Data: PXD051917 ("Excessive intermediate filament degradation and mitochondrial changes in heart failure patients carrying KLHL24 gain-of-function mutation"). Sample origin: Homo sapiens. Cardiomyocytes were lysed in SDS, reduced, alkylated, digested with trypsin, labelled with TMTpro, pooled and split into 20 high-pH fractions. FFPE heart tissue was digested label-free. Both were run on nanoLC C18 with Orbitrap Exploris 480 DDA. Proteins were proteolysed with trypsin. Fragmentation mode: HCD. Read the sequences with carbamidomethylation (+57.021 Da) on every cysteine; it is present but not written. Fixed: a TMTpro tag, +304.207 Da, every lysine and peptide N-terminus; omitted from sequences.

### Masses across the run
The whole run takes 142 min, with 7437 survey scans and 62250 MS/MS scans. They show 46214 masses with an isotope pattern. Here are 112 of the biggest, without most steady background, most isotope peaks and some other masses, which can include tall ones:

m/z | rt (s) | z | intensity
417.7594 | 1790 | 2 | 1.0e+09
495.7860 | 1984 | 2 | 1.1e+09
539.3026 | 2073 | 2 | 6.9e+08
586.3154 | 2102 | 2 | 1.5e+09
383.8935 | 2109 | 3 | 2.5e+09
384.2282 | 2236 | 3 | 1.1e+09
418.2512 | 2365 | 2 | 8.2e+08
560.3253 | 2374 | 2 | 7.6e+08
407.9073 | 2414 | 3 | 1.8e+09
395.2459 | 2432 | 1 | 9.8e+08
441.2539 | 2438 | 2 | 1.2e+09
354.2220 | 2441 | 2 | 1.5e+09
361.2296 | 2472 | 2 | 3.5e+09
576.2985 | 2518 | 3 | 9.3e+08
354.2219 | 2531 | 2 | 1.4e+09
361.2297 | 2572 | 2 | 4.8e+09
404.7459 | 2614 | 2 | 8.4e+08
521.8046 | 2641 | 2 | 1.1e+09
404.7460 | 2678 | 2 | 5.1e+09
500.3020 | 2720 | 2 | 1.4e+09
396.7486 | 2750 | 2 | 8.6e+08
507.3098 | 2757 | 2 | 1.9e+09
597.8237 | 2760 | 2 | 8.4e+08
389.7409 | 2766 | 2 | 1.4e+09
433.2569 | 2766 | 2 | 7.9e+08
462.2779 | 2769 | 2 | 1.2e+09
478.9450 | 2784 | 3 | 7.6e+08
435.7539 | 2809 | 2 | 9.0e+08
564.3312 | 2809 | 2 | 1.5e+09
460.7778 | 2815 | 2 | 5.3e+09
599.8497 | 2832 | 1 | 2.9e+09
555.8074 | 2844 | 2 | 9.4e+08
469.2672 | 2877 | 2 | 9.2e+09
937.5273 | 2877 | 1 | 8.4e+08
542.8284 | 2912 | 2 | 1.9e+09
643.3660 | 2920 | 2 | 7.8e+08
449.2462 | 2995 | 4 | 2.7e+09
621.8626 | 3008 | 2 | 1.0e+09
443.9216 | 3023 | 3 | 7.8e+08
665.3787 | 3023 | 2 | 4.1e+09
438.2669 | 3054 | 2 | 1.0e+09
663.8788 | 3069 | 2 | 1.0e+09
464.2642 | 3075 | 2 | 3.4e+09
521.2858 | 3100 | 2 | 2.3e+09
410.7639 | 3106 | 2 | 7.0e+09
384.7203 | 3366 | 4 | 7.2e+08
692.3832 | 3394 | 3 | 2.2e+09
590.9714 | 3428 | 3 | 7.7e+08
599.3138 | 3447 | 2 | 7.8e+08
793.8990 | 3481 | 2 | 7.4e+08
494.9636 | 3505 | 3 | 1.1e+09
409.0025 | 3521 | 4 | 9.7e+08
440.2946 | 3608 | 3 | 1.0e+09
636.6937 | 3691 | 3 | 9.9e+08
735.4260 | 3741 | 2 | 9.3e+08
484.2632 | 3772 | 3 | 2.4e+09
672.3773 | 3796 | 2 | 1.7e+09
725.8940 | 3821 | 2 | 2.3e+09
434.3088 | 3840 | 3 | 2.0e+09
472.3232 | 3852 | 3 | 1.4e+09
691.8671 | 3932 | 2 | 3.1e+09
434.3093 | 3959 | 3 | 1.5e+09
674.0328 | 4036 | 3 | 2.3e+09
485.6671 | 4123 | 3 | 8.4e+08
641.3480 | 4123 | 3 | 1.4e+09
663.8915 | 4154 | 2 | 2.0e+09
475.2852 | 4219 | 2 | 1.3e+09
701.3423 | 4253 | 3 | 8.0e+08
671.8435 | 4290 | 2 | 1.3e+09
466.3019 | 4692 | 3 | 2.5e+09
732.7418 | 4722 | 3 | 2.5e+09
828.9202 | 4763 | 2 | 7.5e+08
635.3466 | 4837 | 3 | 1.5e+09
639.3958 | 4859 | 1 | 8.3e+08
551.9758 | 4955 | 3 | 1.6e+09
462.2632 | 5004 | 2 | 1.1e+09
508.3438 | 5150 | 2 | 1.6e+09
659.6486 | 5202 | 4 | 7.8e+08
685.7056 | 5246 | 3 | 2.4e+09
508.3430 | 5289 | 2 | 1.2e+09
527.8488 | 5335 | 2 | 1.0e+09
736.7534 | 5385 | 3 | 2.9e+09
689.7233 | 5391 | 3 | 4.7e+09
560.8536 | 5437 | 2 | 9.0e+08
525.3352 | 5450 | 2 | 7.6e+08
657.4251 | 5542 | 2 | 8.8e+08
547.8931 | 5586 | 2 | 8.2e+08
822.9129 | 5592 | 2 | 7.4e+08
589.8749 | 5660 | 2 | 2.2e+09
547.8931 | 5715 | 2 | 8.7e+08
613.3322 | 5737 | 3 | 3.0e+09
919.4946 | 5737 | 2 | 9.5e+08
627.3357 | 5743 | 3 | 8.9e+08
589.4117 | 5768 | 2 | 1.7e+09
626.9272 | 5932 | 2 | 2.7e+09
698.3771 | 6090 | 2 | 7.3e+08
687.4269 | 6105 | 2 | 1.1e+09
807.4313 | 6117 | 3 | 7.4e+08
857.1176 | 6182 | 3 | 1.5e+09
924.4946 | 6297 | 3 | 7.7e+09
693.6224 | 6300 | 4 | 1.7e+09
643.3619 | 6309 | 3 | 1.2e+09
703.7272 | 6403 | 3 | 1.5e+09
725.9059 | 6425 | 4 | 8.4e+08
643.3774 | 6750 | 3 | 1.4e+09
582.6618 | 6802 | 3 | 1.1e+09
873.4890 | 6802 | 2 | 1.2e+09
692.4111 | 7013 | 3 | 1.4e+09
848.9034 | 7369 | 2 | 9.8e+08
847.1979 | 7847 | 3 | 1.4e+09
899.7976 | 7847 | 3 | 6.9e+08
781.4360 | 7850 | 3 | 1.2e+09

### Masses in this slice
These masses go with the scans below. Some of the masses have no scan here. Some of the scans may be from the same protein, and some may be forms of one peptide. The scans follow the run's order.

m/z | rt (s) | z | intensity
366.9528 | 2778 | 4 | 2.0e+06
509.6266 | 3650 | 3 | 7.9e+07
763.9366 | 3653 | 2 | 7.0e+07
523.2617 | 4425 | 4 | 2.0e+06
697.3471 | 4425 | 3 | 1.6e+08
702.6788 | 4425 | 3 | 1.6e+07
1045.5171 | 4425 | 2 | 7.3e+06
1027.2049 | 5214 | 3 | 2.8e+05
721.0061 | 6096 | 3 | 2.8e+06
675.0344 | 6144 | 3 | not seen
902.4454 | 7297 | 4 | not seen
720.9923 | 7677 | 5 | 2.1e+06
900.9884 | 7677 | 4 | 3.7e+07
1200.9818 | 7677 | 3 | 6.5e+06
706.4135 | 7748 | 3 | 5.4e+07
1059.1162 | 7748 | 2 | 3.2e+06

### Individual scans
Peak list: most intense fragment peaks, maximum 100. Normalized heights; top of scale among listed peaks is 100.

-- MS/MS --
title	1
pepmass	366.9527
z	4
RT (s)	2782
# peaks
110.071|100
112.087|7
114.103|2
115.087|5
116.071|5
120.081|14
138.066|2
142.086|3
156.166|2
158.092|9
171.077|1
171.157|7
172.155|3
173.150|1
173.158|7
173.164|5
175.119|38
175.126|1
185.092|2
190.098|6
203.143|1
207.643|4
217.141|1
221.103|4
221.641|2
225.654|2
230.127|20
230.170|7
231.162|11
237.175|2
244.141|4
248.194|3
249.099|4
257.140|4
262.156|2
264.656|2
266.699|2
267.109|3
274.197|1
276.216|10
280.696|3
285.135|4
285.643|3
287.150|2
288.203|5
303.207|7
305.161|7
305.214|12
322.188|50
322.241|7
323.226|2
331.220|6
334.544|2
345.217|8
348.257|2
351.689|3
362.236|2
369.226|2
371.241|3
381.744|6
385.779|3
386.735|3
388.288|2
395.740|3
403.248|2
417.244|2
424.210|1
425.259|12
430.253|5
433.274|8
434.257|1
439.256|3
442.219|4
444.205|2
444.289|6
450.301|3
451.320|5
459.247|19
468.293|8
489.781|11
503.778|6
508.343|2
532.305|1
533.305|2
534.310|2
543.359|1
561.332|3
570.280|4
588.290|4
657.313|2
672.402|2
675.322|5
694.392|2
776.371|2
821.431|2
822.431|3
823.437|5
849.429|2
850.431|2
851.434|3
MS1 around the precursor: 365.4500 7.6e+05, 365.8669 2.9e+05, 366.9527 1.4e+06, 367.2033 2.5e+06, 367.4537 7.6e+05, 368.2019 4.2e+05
Peptide call: RVETSEHFR - 0.99
Ion assignments:
110.07  H immonium
112.09  R-NH3 immonium
120.08  F immonium
158.09  y1-NH3
175.12  y1
230.13  y3^2+
231.16  b1^2+
249.10  int EH-H2O
257.14  int HF-CO
267.11  int EH
280.70  b2^2+
285.14  int HF
285.64  y4-H2O^2+
305.16  y2-NH3
305.21  cleaved tag
322.19  y2
345.22  b3^2+
386.74  b4-H2O^2+
395.74  b4^2+
430.25  b5-H2O^2+
439.26  b5^2+
442.22  y3-NH3
444.21  y7-H2O^2+
459.25  y3
503.78  b6^2+
543.36  b2-NH3
570.28  y4-H2O
588.29  y4
657.31  y5-H2O
672.40  b3-NH3
675.32  y5
776.37  y6

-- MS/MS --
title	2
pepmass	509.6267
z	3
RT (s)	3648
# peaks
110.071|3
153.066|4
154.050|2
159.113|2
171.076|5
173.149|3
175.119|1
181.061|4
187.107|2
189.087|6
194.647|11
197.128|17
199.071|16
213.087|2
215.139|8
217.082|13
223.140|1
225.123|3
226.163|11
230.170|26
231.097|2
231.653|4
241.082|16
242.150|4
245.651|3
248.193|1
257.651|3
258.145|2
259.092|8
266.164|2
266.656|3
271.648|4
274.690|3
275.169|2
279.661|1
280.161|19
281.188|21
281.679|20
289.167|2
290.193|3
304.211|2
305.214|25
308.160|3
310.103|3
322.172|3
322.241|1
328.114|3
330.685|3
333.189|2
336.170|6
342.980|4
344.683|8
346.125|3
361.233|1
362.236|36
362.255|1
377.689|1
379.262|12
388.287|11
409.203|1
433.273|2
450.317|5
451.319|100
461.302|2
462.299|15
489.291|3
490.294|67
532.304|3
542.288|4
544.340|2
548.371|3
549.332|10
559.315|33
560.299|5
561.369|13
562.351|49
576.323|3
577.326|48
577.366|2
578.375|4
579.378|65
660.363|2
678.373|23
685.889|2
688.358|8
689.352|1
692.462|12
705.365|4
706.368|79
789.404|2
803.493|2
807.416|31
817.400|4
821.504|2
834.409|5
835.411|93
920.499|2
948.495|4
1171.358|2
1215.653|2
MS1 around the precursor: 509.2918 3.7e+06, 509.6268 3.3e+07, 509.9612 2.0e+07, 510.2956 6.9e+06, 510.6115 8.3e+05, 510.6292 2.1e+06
Peptide call: GQSEEIQK - 0.99
Ion assignments:
189.09  int SE-CO
199.07  int SE-H2O
217.08  int SE
226.16  y1^2+
231.10  int EE-CO
241.08  int EE-H2O
242.15  int IQ
259.09  int EE
281.68  y2-NH3^2+
290.19  y2^2+
305.21  cleaved tag
328.11  int SEE-H2O
346.13  int SEE
362.24  b1
451.32  y1
462.30  a2
490.29  b2
549.33  a3
559.32  b3-H2O
560.30  b3-NH3
561.37  y2-H2O
562.35  y2-NH3
577.33  b3
579.38  y2
678.37  a4
688.36  b4-H2O
692.46  y3
706.37  b4
803.49  y4-H2O
807.42  a5
817.40  b5-H2O
821.50  y4
835.41  b5
920.50  a6
948.50  b6

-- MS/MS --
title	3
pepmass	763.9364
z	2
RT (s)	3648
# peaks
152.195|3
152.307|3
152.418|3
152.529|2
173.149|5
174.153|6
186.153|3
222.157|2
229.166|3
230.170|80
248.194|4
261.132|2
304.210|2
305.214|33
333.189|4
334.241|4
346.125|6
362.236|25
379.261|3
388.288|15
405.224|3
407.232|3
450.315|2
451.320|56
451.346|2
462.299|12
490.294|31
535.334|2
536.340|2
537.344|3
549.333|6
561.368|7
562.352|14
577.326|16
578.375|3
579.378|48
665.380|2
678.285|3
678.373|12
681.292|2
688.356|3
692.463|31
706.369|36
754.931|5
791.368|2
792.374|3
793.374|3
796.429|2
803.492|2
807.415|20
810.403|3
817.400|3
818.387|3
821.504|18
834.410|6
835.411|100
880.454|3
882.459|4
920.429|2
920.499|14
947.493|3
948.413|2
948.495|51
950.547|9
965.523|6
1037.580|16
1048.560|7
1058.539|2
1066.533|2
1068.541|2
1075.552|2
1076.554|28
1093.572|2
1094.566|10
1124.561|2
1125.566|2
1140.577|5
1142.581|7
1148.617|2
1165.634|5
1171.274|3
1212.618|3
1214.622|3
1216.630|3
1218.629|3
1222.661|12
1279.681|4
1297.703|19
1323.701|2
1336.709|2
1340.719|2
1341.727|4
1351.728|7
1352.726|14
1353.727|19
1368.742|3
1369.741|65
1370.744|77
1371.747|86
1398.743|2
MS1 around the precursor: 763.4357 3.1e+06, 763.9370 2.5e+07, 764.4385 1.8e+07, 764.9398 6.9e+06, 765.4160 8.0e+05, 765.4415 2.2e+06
Same neutral mass as scan 2, in a different charge state and at about the same time. Shared peaks include scan 2's b3, b4, b5, b6, y1, y2, y3 and y4.
Peptide call: GQSEEIQK - 0.99
Ion assignments:
305.21  cleaved tag
334.24  a1
346.13  int SEE
362.24  b1
451.32  y1
462.30  a2
490.29  b2
549.33  a3
561.37  y2-H2O
562.35  y2-NH3
577.33  b3
579.38  y2
678.37  a4
688.36  b4-H2O
692.46  y3
706.37  b4
754.93  prec-H2O^2+
803.49  y4-H2O
807.42  a5
817.40  b5-H2O
818.39  b5-NH3
821.50  y4
835.41  b5
920.50  a6
948.50  b6
950.55  y5
1037.58  y6
1048.56  a7
1058.54  b7-H2O
1076.55  b7
1148.62  y7-NH3
1165.63  y7

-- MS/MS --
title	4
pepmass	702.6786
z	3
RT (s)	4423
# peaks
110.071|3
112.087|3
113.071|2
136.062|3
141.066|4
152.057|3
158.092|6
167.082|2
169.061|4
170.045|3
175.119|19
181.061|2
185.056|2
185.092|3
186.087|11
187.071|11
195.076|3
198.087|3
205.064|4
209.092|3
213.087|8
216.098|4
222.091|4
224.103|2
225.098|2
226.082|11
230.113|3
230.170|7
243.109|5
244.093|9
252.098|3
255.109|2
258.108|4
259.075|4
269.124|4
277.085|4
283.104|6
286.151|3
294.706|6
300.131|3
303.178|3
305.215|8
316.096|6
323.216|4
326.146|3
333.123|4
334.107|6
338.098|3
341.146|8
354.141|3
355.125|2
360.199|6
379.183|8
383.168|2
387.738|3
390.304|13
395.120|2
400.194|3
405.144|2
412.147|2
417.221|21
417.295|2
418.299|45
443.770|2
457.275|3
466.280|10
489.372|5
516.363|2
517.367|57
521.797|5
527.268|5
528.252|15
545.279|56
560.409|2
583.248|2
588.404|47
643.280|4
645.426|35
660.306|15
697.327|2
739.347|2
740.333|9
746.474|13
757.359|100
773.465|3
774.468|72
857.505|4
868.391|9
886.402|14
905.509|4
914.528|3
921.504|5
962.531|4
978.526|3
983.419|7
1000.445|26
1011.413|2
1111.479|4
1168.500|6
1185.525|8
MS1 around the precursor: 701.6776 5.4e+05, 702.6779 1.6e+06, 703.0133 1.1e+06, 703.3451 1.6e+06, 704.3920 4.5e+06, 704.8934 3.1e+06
Peptide call: LVAGEM(ox)GQNEPDQGGQR - 0.99
Ion assignments:
112.09  R-NH3 immonium
158.09  y1-NH3
169.06  int GE-H2O
175.12  y1
185.09  int PD-CO
186.09  int GQ
187.07  int GE
205.06  int M(ox)G
213.09  int PD
216.10  int NE-CO
226.08  int NE-H2O
243.11  int QN
244.09  int NE
258.11  int AGE
259.08  int EM(ox)-H2O
277.09  int EM(ox)
286.15  y2-NH3
300.13  int GQN
303.18  y2
305.22  cleaved tag
316.10  int GEM(ox)-H2O
333.12  int M(ox)GQ
334.11  int GEM(ox)
341.15  int NEP
360.20  y3
379.18  y7^2+
390.30  a1
400.19  y4-NH3
405.14  int AGEM(ox)
417.22  y4
418.30  b1
489.37  a2
517.37  b2
528.25  y5-NH3
545.28  y5
560.41  a3
583.25  int PDQGGQ
588.40  b3
643.28  y6-NH3
645.43  b4
660.31  y6
739.35  y7-H2O
740.33  y7-NH3
746.47  a5
757.36  y7
774.47  b5
857.51  b6-CH4SO
868.39  y8-H2O
886.40  y8
914.53  b7-CH4SO
921.50  b6
978.53  b7
983.42  y9-NH3
1000.45  y9
1111.48  y10-NH3
1168.50  y11-NH3
1185.53  y11

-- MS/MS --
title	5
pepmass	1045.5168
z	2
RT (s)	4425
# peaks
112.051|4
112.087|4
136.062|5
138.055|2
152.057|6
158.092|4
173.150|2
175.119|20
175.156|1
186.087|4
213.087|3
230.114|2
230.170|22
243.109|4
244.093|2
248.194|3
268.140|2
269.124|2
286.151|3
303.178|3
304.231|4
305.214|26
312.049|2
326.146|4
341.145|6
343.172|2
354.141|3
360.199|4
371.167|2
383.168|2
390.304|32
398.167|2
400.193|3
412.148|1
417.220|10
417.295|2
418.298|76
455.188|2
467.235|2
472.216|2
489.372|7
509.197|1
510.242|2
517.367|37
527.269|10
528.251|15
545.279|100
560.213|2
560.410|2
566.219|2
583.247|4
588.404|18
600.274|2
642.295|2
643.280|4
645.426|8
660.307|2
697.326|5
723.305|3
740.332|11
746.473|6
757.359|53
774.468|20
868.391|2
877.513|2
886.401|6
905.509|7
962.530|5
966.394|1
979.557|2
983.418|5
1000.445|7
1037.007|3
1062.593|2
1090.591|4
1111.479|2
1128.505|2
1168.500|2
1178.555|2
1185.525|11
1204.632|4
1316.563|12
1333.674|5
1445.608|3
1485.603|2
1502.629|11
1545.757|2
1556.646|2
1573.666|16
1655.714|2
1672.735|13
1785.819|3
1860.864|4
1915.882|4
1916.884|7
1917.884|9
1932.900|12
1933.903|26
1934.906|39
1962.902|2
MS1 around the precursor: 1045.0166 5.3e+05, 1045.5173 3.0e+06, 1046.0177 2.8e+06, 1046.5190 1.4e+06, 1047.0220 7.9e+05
Relative to scan 4, the neutral mass is about 15.99 Da lighter. Recurring here: that scan's y3, y4, y5, y6, y7, y8, y9 and y11. Moved by the same mass: that scan's b6 to 905.51, b7 to 962.53.
Peptide call: LVAGEMGQNEPDQGGQR - 0.99
Ion assignments:
112.09  R-NH3 immonium
158.09  y1-NH3
175.12  y1
186.09  int GQ
213.09  int PD
243.11  int QN
244.09  int NE
286.15  y2-NH3
303.18  y2
305.21  cleaved tag
341.15  int NEP
343.17  y3-NH3
360.20  y3
371.17  int QGGQ
390.30  a1
398.17  int PDQG
400.19  y4-NH3
417.22  y4
418.30  b1
455.19  int PDQGG
489.37  a2
517.37  b2
528.25  y5-NH3
545.28  y5
560.41  a3
583.25  int PDQGGQ
588.40  b3
642.30  y6-H2O
643.28  y6-NH3
645.43  b4
660.31  y6
723.31  y13^2+
740.33  y7-NH3
746.47  a5
757.36  y7
774.47  b5
868.39  y8-H2O
877.51  a6
886.40  y8
905.51  b6
962.53  b7
983.42  y9-NH3
1000.45  y9
1037.01  prec-NH3^2+
1062.59  a8
1090.59  b8
1111.48  y10-NH3
1128.51  y10
1168.50  y11-NH3
1185.53  y11
1204.63  b9
1316.56  y12
1333.67  b10
1445.61  y13
1485.60  y14-NH3
1502.63  y14
1545.76  b12
1556.65  y15-NH3
1573.67  y15
1655.71  y16-NH3
1672.74  y16

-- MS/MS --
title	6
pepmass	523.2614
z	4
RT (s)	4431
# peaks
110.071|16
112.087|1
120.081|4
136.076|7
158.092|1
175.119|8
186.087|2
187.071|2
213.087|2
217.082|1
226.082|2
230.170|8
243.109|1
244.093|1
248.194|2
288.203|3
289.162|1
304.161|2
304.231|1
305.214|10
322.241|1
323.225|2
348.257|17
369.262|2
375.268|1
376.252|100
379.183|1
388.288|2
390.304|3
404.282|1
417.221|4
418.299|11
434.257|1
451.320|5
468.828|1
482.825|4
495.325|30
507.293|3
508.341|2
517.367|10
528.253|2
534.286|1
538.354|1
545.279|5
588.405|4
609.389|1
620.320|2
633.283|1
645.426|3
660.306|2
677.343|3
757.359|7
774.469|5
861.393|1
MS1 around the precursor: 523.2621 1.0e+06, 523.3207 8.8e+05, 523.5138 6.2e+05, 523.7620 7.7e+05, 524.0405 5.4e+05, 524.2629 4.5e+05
The same neutral mass as scan 5, in a different charge state and at about the same time. Shared peaks include that scan's b3, b4, b5, y1, y4, y5, y6 and y7.
Peptide call: LVAGEMGQNEPDQGGQR - 0.99
Ion assignments:
112.09  R-NH3 immonium
158.09  y1-NH3
175.12  y1
243.11  int QGG
305.21  cleaved tag
379.18  y7^2+
390.30  a1
417.22  y4
418.30  b1
517.37  b2
528.25  y5-NH3
545.28  y5
588.41  b3
645.43  b4
660.31  y6
757.36  y7
774.47  b5

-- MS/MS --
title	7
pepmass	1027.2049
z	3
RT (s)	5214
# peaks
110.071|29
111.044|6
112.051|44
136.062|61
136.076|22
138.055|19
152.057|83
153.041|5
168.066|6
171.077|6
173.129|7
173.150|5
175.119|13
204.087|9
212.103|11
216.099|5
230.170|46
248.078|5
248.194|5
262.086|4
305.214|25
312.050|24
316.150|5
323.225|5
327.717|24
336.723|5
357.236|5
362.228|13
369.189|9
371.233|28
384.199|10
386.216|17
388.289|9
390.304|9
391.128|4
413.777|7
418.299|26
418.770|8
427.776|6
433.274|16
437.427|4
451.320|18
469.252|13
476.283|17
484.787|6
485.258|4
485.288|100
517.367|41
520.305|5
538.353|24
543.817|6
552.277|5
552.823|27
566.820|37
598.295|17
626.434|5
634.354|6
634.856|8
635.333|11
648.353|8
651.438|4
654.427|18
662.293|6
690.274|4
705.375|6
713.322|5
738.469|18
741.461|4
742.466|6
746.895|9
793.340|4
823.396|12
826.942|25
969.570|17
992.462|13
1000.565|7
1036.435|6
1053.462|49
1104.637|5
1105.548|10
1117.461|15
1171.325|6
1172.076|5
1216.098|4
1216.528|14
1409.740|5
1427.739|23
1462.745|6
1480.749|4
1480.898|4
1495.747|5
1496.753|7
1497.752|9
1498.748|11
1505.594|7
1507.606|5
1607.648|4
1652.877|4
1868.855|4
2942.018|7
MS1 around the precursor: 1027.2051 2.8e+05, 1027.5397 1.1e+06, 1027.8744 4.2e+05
Peptide call: QSDENNLKDPGGSEFDSISK - 0.90
Ion assignments:
305.21  cleaved tag
433.27  b1
451.32  y1
520.31  b2
538.35  y2
635.33  b3
651.44  y3
738.47  y4
826.94  b9^2+
992.46  b6
1000.57  y6
1105.55  b7
1427.74  y11
1652.88  b9

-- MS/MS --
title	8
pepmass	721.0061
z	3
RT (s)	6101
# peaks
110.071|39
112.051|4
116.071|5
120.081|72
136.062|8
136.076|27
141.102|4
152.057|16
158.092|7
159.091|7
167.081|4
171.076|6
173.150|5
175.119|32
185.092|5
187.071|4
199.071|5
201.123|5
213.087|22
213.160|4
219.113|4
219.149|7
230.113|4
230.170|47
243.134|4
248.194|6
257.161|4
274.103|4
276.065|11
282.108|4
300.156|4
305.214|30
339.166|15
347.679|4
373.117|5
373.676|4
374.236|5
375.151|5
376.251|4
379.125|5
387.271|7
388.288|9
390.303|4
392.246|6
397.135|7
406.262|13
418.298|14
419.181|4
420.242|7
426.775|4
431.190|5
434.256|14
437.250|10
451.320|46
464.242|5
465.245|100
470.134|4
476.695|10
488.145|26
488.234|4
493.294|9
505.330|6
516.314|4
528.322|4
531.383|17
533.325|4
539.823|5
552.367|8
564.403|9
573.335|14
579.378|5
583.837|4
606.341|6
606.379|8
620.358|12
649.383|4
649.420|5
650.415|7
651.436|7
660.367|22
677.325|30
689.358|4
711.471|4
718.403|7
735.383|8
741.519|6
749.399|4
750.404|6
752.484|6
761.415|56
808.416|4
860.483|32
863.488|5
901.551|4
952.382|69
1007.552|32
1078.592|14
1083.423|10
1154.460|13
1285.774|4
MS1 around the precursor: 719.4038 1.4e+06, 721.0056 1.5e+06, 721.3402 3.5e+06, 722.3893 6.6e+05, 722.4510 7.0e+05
Peptide call: CPDCDMAFVTSGELVR - 0.99
Ion assignments:
120.08  F immonium
158.09  y1-NH3
175.12  y1
185.09  int PD-CO
187.07  int GE
201.12  int VT
213.09  int PD
213.16  int LV
219.11  int AF
243.13  int EL
257.16  y2-NH3
274.10  int SGE
276.07  int DC
300.16  int GEL
305.21  cleaved tag
373.12  int PDC
375.15  int TSGE
387.27  y3
437.25  a1
465.25  b1
488.15  int PDCD
516.31  y4
573.34  y5
660.37  y6
677.33  b3
761.42  y7
860.48  y8
952.38  b5
1007.55  y9
1078.59  y10
1083.42  b6
1154.46  b7

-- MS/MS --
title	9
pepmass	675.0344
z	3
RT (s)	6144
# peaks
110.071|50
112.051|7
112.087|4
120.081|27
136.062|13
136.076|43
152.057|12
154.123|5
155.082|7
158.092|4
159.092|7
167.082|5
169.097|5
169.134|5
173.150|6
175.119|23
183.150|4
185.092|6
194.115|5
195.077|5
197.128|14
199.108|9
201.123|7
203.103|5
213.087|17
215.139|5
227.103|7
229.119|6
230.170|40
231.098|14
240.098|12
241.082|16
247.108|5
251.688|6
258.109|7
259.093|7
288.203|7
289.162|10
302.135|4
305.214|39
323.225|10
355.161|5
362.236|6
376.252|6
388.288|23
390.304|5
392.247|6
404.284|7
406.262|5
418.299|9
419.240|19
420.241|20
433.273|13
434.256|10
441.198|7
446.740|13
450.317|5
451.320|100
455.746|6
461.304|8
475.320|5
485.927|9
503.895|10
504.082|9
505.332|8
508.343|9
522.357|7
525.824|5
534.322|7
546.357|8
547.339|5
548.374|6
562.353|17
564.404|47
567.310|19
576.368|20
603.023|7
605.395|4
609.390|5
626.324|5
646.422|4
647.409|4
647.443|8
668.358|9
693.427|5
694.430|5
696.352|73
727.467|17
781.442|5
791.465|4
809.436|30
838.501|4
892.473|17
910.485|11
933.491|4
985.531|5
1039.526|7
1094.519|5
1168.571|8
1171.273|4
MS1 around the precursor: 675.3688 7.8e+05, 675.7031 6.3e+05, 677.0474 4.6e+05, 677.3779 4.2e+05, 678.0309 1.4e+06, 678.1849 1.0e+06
Peptide call: DFELTEEQYIK - 0.99
Ion assignments:
120.08  F immonium
136.08  Y immonium
305.21  cleaved tag
392.25  a1
420.24  b1
451.32  y1
564.40  y2
567.31  b2
668.36  a3
696.35  b3
727.47  y3
781.44  a4
809.44  b4
838.50  y4-NH3
892.47  b5-H2O
910.49  b5
1039.53  b6
1168.57  b7

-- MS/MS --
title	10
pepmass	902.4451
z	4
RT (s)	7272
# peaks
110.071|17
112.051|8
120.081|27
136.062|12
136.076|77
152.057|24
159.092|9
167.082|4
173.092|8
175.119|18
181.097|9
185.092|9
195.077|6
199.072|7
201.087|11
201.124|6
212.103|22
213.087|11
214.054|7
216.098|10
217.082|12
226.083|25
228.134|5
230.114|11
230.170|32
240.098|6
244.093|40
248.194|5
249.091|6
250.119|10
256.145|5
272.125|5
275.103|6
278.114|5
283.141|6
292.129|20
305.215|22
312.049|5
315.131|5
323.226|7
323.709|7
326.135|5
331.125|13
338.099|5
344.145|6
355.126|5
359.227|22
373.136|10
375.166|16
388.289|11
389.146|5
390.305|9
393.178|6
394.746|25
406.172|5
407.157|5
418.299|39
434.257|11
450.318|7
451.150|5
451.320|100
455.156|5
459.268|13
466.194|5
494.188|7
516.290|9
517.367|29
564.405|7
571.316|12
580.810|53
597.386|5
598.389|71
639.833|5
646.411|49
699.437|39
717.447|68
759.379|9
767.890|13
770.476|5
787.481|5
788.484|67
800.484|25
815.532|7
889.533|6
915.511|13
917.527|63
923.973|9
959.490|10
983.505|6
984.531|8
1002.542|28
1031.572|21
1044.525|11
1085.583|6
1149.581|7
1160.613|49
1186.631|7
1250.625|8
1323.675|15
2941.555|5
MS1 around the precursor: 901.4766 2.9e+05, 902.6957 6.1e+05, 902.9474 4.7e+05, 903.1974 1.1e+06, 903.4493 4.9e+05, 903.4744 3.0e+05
Peptide call: no peptide assigned

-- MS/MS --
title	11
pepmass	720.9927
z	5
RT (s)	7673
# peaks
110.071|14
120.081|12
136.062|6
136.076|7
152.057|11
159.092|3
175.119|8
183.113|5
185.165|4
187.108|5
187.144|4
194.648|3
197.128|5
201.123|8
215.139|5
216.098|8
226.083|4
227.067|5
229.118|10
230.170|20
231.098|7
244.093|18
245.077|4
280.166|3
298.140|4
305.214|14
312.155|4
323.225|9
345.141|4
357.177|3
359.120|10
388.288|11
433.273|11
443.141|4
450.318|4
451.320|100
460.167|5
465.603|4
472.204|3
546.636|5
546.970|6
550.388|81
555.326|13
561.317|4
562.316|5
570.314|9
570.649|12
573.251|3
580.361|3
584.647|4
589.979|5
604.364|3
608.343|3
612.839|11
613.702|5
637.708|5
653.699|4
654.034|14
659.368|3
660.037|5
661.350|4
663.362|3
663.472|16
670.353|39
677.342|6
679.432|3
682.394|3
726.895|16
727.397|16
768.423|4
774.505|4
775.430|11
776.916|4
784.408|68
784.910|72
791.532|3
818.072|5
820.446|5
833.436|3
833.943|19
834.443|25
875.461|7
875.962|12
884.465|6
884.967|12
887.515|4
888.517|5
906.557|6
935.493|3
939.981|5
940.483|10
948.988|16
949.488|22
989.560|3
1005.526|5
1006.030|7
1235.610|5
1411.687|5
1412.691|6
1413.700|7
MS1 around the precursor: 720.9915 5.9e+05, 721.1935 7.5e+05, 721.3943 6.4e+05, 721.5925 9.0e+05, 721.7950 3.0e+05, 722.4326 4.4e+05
Peptide call: QEDKDDLDVTELTNEDLLDQLVK - 0.99
Ion assignments:
183.11  int VT-H2O
187.14  int LT-CO
197.13  int LT-H2O
201.12  int VT
215.14  int LT
216.10  int TN
226.08  int NE-H2O
227.07  int ED-H2O
229.12  int DL
231.10  int TE
244.09  int NE
245.08  int ED
305.21  cleaved tag
345.14  int TNE
357.18  int LDQ
359.12  int NED
433.27  b1
451.32  y1
460.17  int TNED
472.20  int NEDL
550.39  y2
555.33  b4^2+
562.32  b2
612.84  b5^2+
661.35  b6-H2O^2+
663.36  int DKD
663.47  y3
670.35  b6^2+
677.34  b3
726.90  b7^2+
727.40  b7^2+ isotope
774.51  y4-NH3
784.41  b8^2+
784.91  b8^2+ isotope
791.53  y4
833.94  b9^2+
834.44  b9^2+ isotope
875.46  b10-H2O^2+
875.96  b10-H2O^2+ isotope
884.47  b10^2+
884.97  b10^2+ isotope
906.56  y5
939.98  b11-H2O^2+
940.48  b11-H2O^2+ isotope
948.99  b11^2+
949.49  b11^2+ isotope
1005.53  b12^2+
1006.03  b12^2+ isotope

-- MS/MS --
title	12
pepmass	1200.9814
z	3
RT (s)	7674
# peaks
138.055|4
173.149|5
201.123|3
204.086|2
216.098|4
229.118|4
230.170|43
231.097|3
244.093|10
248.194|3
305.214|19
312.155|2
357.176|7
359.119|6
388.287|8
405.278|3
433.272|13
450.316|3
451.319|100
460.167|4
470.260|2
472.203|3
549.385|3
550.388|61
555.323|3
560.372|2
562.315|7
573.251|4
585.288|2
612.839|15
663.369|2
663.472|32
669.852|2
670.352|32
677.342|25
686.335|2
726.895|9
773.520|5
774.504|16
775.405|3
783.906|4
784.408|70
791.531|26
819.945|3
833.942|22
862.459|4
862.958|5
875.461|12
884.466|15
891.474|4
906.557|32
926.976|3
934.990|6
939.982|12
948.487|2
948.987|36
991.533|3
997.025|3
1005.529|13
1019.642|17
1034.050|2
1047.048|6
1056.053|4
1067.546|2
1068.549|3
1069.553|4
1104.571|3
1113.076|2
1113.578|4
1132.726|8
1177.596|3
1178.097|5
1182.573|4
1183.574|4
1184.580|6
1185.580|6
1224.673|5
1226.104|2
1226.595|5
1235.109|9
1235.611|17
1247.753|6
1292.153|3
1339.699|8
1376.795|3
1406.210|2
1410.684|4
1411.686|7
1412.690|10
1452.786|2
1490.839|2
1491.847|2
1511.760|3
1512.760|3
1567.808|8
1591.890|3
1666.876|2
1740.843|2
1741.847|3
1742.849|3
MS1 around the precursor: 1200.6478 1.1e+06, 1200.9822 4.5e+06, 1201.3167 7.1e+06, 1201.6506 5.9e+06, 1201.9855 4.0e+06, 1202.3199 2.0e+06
Same neutral mass as scan 11, at another charge and at about the same time. Shared peaks include that scan's b10^2+, b11^2+, b12^2+, y1, y2, y3, y4 and y5.
Peptide call: QEDKDDLDVTELTNEDLLDQLVK - 0.99
Ion assignments:
201.12  int VT
216.10  int TN
229.12  int DL
231.10  int TE
244.09  int NE
305.21  cleaved tag
357.18  int LDQ
359.12  int NED
405.28  a1
433.27  b1
451.32  y1
460.17  int TNED
470.26  int LLDQ
472.20  int NEDL
550.39  y2
555.32  b4^2+
562.32  b2
612.84  b5^2+
663.47  y3
670.35  b6^2+
677.34  b3
726.90  b7^2+
773.52  y4-H2O
774.50  y4-NH3
775.41  b8-H2O^2+
784.41  b8^2+
791.53  y4
833.94  b9^2+
875.46  b10-H2O^2+
884.47  b10^2+
906.56  y5
939.98  b11-H2O^2+
948.99  b11^2+
997.03  b12-NH3^2+
1005.53  b12^2+
1019.64  y6
1047.05  b13-H2O^2+
1056.05  b13^2+
1104.57  b14-NH3^2+
1113.08  b14^2+
1113.58  b14^2+ isotope
1132.73  y7
1177.60  b15^2+
1178.10  b15^2+ isotope
1224.67  b5
1226.10  b16-H2O^2+
1226.60  b16-NH3^2+
1235.11  b16^2+
1235.61  b16^2+ isotope
1247.75  y8
1339.70  b6
1376.80  y9
1452.79  b7
1490.84  y10
1491.85  y10 isotope
1567.81  b8
1591.89  y11
1666.88  b9

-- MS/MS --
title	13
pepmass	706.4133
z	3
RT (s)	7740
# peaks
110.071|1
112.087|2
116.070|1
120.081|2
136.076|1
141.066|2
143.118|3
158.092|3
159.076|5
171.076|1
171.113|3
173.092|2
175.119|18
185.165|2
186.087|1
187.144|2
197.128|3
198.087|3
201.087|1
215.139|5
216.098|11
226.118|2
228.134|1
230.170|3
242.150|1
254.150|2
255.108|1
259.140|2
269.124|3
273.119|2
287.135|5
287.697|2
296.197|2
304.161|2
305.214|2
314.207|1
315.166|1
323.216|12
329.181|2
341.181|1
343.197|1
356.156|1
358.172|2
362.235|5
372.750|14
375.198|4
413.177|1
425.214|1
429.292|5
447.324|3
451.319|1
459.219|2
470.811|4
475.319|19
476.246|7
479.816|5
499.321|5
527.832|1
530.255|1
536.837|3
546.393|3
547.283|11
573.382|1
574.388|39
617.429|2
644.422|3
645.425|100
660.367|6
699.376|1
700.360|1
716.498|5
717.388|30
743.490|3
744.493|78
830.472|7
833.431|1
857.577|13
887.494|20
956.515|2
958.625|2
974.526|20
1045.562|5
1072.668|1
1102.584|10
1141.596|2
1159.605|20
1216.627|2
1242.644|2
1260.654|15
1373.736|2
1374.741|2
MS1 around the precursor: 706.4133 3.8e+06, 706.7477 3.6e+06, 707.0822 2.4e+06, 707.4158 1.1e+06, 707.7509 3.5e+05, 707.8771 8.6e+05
Peptide call: GLVAVITGGASGLGLATAER - 0.99
Ion assignments:
112.09  R-NH3 immonium
141.07  int TG-H2O
143.12  int VA-CO
158.09  y1-NH3
159.08  int TG
171.11  int VA
173.09  int AT
175.12  y1
186.09  int GGA
187.14  int IT-CO
197.13  int IT-H2O
198.09  int TGG-H2O
201.09  int AE
215.14  int IT
216.10  int TGG
228.13  int GLG
242.15  int GLA
273.12  int GGAS
287.14  y2-NH3
296.20  int VIT-H2O
304.16  y2
305.21  cleaved tag
314.21  int VIT
315.17  int SGLG
329.18  int ITGG
343.20  int GLAT
358.17  y3-NH3
362.24  b1
375.20  y3
447.32  a2
459.22  y4-NH3
475.32  b2
476.25  y4
530.26  y5-NH3
546.39  a3
547.28  y5
574.39  b3
617.43  a4
645.43  b4
660.37  y6
699.38  y7-H2O
700.36  y7-NH3
716.50  a5
717.39  y7
744.49  b5
830.47  y8
857.58  b6
887.49  y9
956.52  y10-H2O
958.63  b7
974.53  y10
1045.56  y11
1072.67  b9
1102.58  y12
1141.60  y13-H2O
1159.61  y13
1242.64  y14-H2O
1260.65  y14
1373.74  y15
1374.74  y15 isotope

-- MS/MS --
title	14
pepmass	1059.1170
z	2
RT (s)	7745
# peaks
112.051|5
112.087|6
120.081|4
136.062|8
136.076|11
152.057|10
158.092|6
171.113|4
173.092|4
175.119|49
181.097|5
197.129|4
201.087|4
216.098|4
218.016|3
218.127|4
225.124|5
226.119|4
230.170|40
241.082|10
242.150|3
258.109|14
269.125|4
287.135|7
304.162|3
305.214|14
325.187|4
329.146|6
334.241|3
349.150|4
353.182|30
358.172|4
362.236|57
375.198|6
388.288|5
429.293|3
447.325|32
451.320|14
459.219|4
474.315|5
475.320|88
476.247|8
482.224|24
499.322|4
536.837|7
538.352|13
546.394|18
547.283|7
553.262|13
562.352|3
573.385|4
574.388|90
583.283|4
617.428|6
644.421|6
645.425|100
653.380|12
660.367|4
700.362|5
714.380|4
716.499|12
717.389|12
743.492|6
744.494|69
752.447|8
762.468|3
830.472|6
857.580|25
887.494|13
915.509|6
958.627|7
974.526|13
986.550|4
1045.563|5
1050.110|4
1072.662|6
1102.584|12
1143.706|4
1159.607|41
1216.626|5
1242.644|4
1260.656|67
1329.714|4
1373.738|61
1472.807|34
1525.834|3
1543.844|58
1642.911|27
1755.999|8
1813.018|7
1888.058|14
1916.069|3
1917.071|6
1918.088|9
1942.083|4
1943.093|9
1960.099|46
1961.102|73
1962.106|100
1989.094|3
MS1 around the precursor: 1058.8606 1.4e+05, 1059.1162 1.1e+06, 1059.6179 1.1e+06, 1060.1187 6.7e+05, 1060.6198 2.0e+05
Same neutral mass as scan 13, in a different charge state and at about the same time. Shared peaks include scan 13's y8, y9, y10, y11, y12, y13, y14 and y15.
Peptide call: GLVAVITGGASGLGLATAER - 0.99
Ion assignments:
112.09  R-NH3 immonium
158.09  y1-NH3
171.11  int VA
173.09  int AT
175.12  y1
201.09  int AE
216.10  int TGG
242.15  int GLA
287.14  y2-NH3
304.16  y2
305.21  cleaved tag
334.24  a1
358.17  y3-NH3
362.24  b1
375.20  y3
447.33  a2
459.22  y4-NH3
475.32  b2
476.25  y4
546.39  a3
547.28  y5
574.39  b3
617.43  a4
645.43  b4
660.37  y6
700.36  y7-NH3
716.50  a5
717.39  y7
744.49  b5
830.47  y8
857.58  b6
887.49  y9
958.63  b7
974.53  y10
1045.56  y11
1050.11  prec-H2O^2+
1072.66  b9
1102.58  y12
1143.71  b10
1159.61  y13
1242.64  y14-H2O
1260.66  y14
1373.74  y15
1472.81  y16
1525.83  y17-H2O
1543.84  y17
1642.91  y18
1756.00  y19

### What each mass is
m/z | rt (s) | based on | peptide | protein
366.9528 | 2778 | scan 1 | RVETSEHFR | TMPO
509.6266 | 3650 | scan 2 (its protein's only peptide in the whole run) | GQSEEIQK | RPL24 (rests on one peptide)
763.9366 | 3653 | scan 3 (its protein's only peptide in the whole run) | GQSEEIQK | RPL24 (rests on one peptide)
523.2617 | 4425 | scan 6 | LVAGEMGQNEPDQGGQR | HSD17B10
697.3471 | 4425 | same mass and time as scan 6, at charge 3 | LVAGEMGQNEPDQGGQR | HSD17B10
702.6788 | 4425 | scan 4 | LVAGEM(ox)GQNEPDQGGQR | HSD17B10
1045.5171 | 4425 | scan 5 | LVAGEMGQNEPDQGGQR | HSD17B10
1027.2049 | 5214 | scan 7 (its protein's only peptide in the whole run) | QSDENNLKDPGGSEFDSISK | ILRUN (rests on one peptide)
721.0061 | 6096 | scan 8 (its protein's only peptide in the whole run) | CPDCDMAFVTSGELVR | CTCF (rests on one peptide)
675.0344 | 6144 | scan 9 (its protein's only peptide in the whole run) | DFELTEEQYIK | PIBF1 (rests on one peptide)
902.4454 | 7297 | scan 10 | unlabelled | -
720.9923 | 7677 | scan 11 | QEDKDDLDVTELTNEDLLDQLVK | TMPO
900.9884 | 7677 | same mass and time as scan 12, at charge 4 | QEDKDDLDVTELTNEDLLDQLVK | TMPO
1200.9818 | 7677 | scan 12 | QEDKDDLDVTELTNEDLLDQLVK | TMPO
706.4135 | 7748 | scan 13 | GLVAVITGGASGLGLATAER | HSD17B10
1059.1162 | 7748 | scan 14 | GLVAVITGGASGLGLATAER | HSD17B10

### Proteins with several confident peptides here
- Scans 1, 11 and 12: 2 peptides of Lamina-associated polypeptide 2, isoforms beta/gamma (TMPO, P42167). These scans cover residues 104-126 and 261-269 of its 454 residues.
- Scans 4, 5, 6, 13 and 14: 2 peptides of 3-hydroxyacyl-CoA dehydrogenase type-2 (HSD17B10, Q99714). These scans cover residues 10-29 and 131-147 of its 261 residues.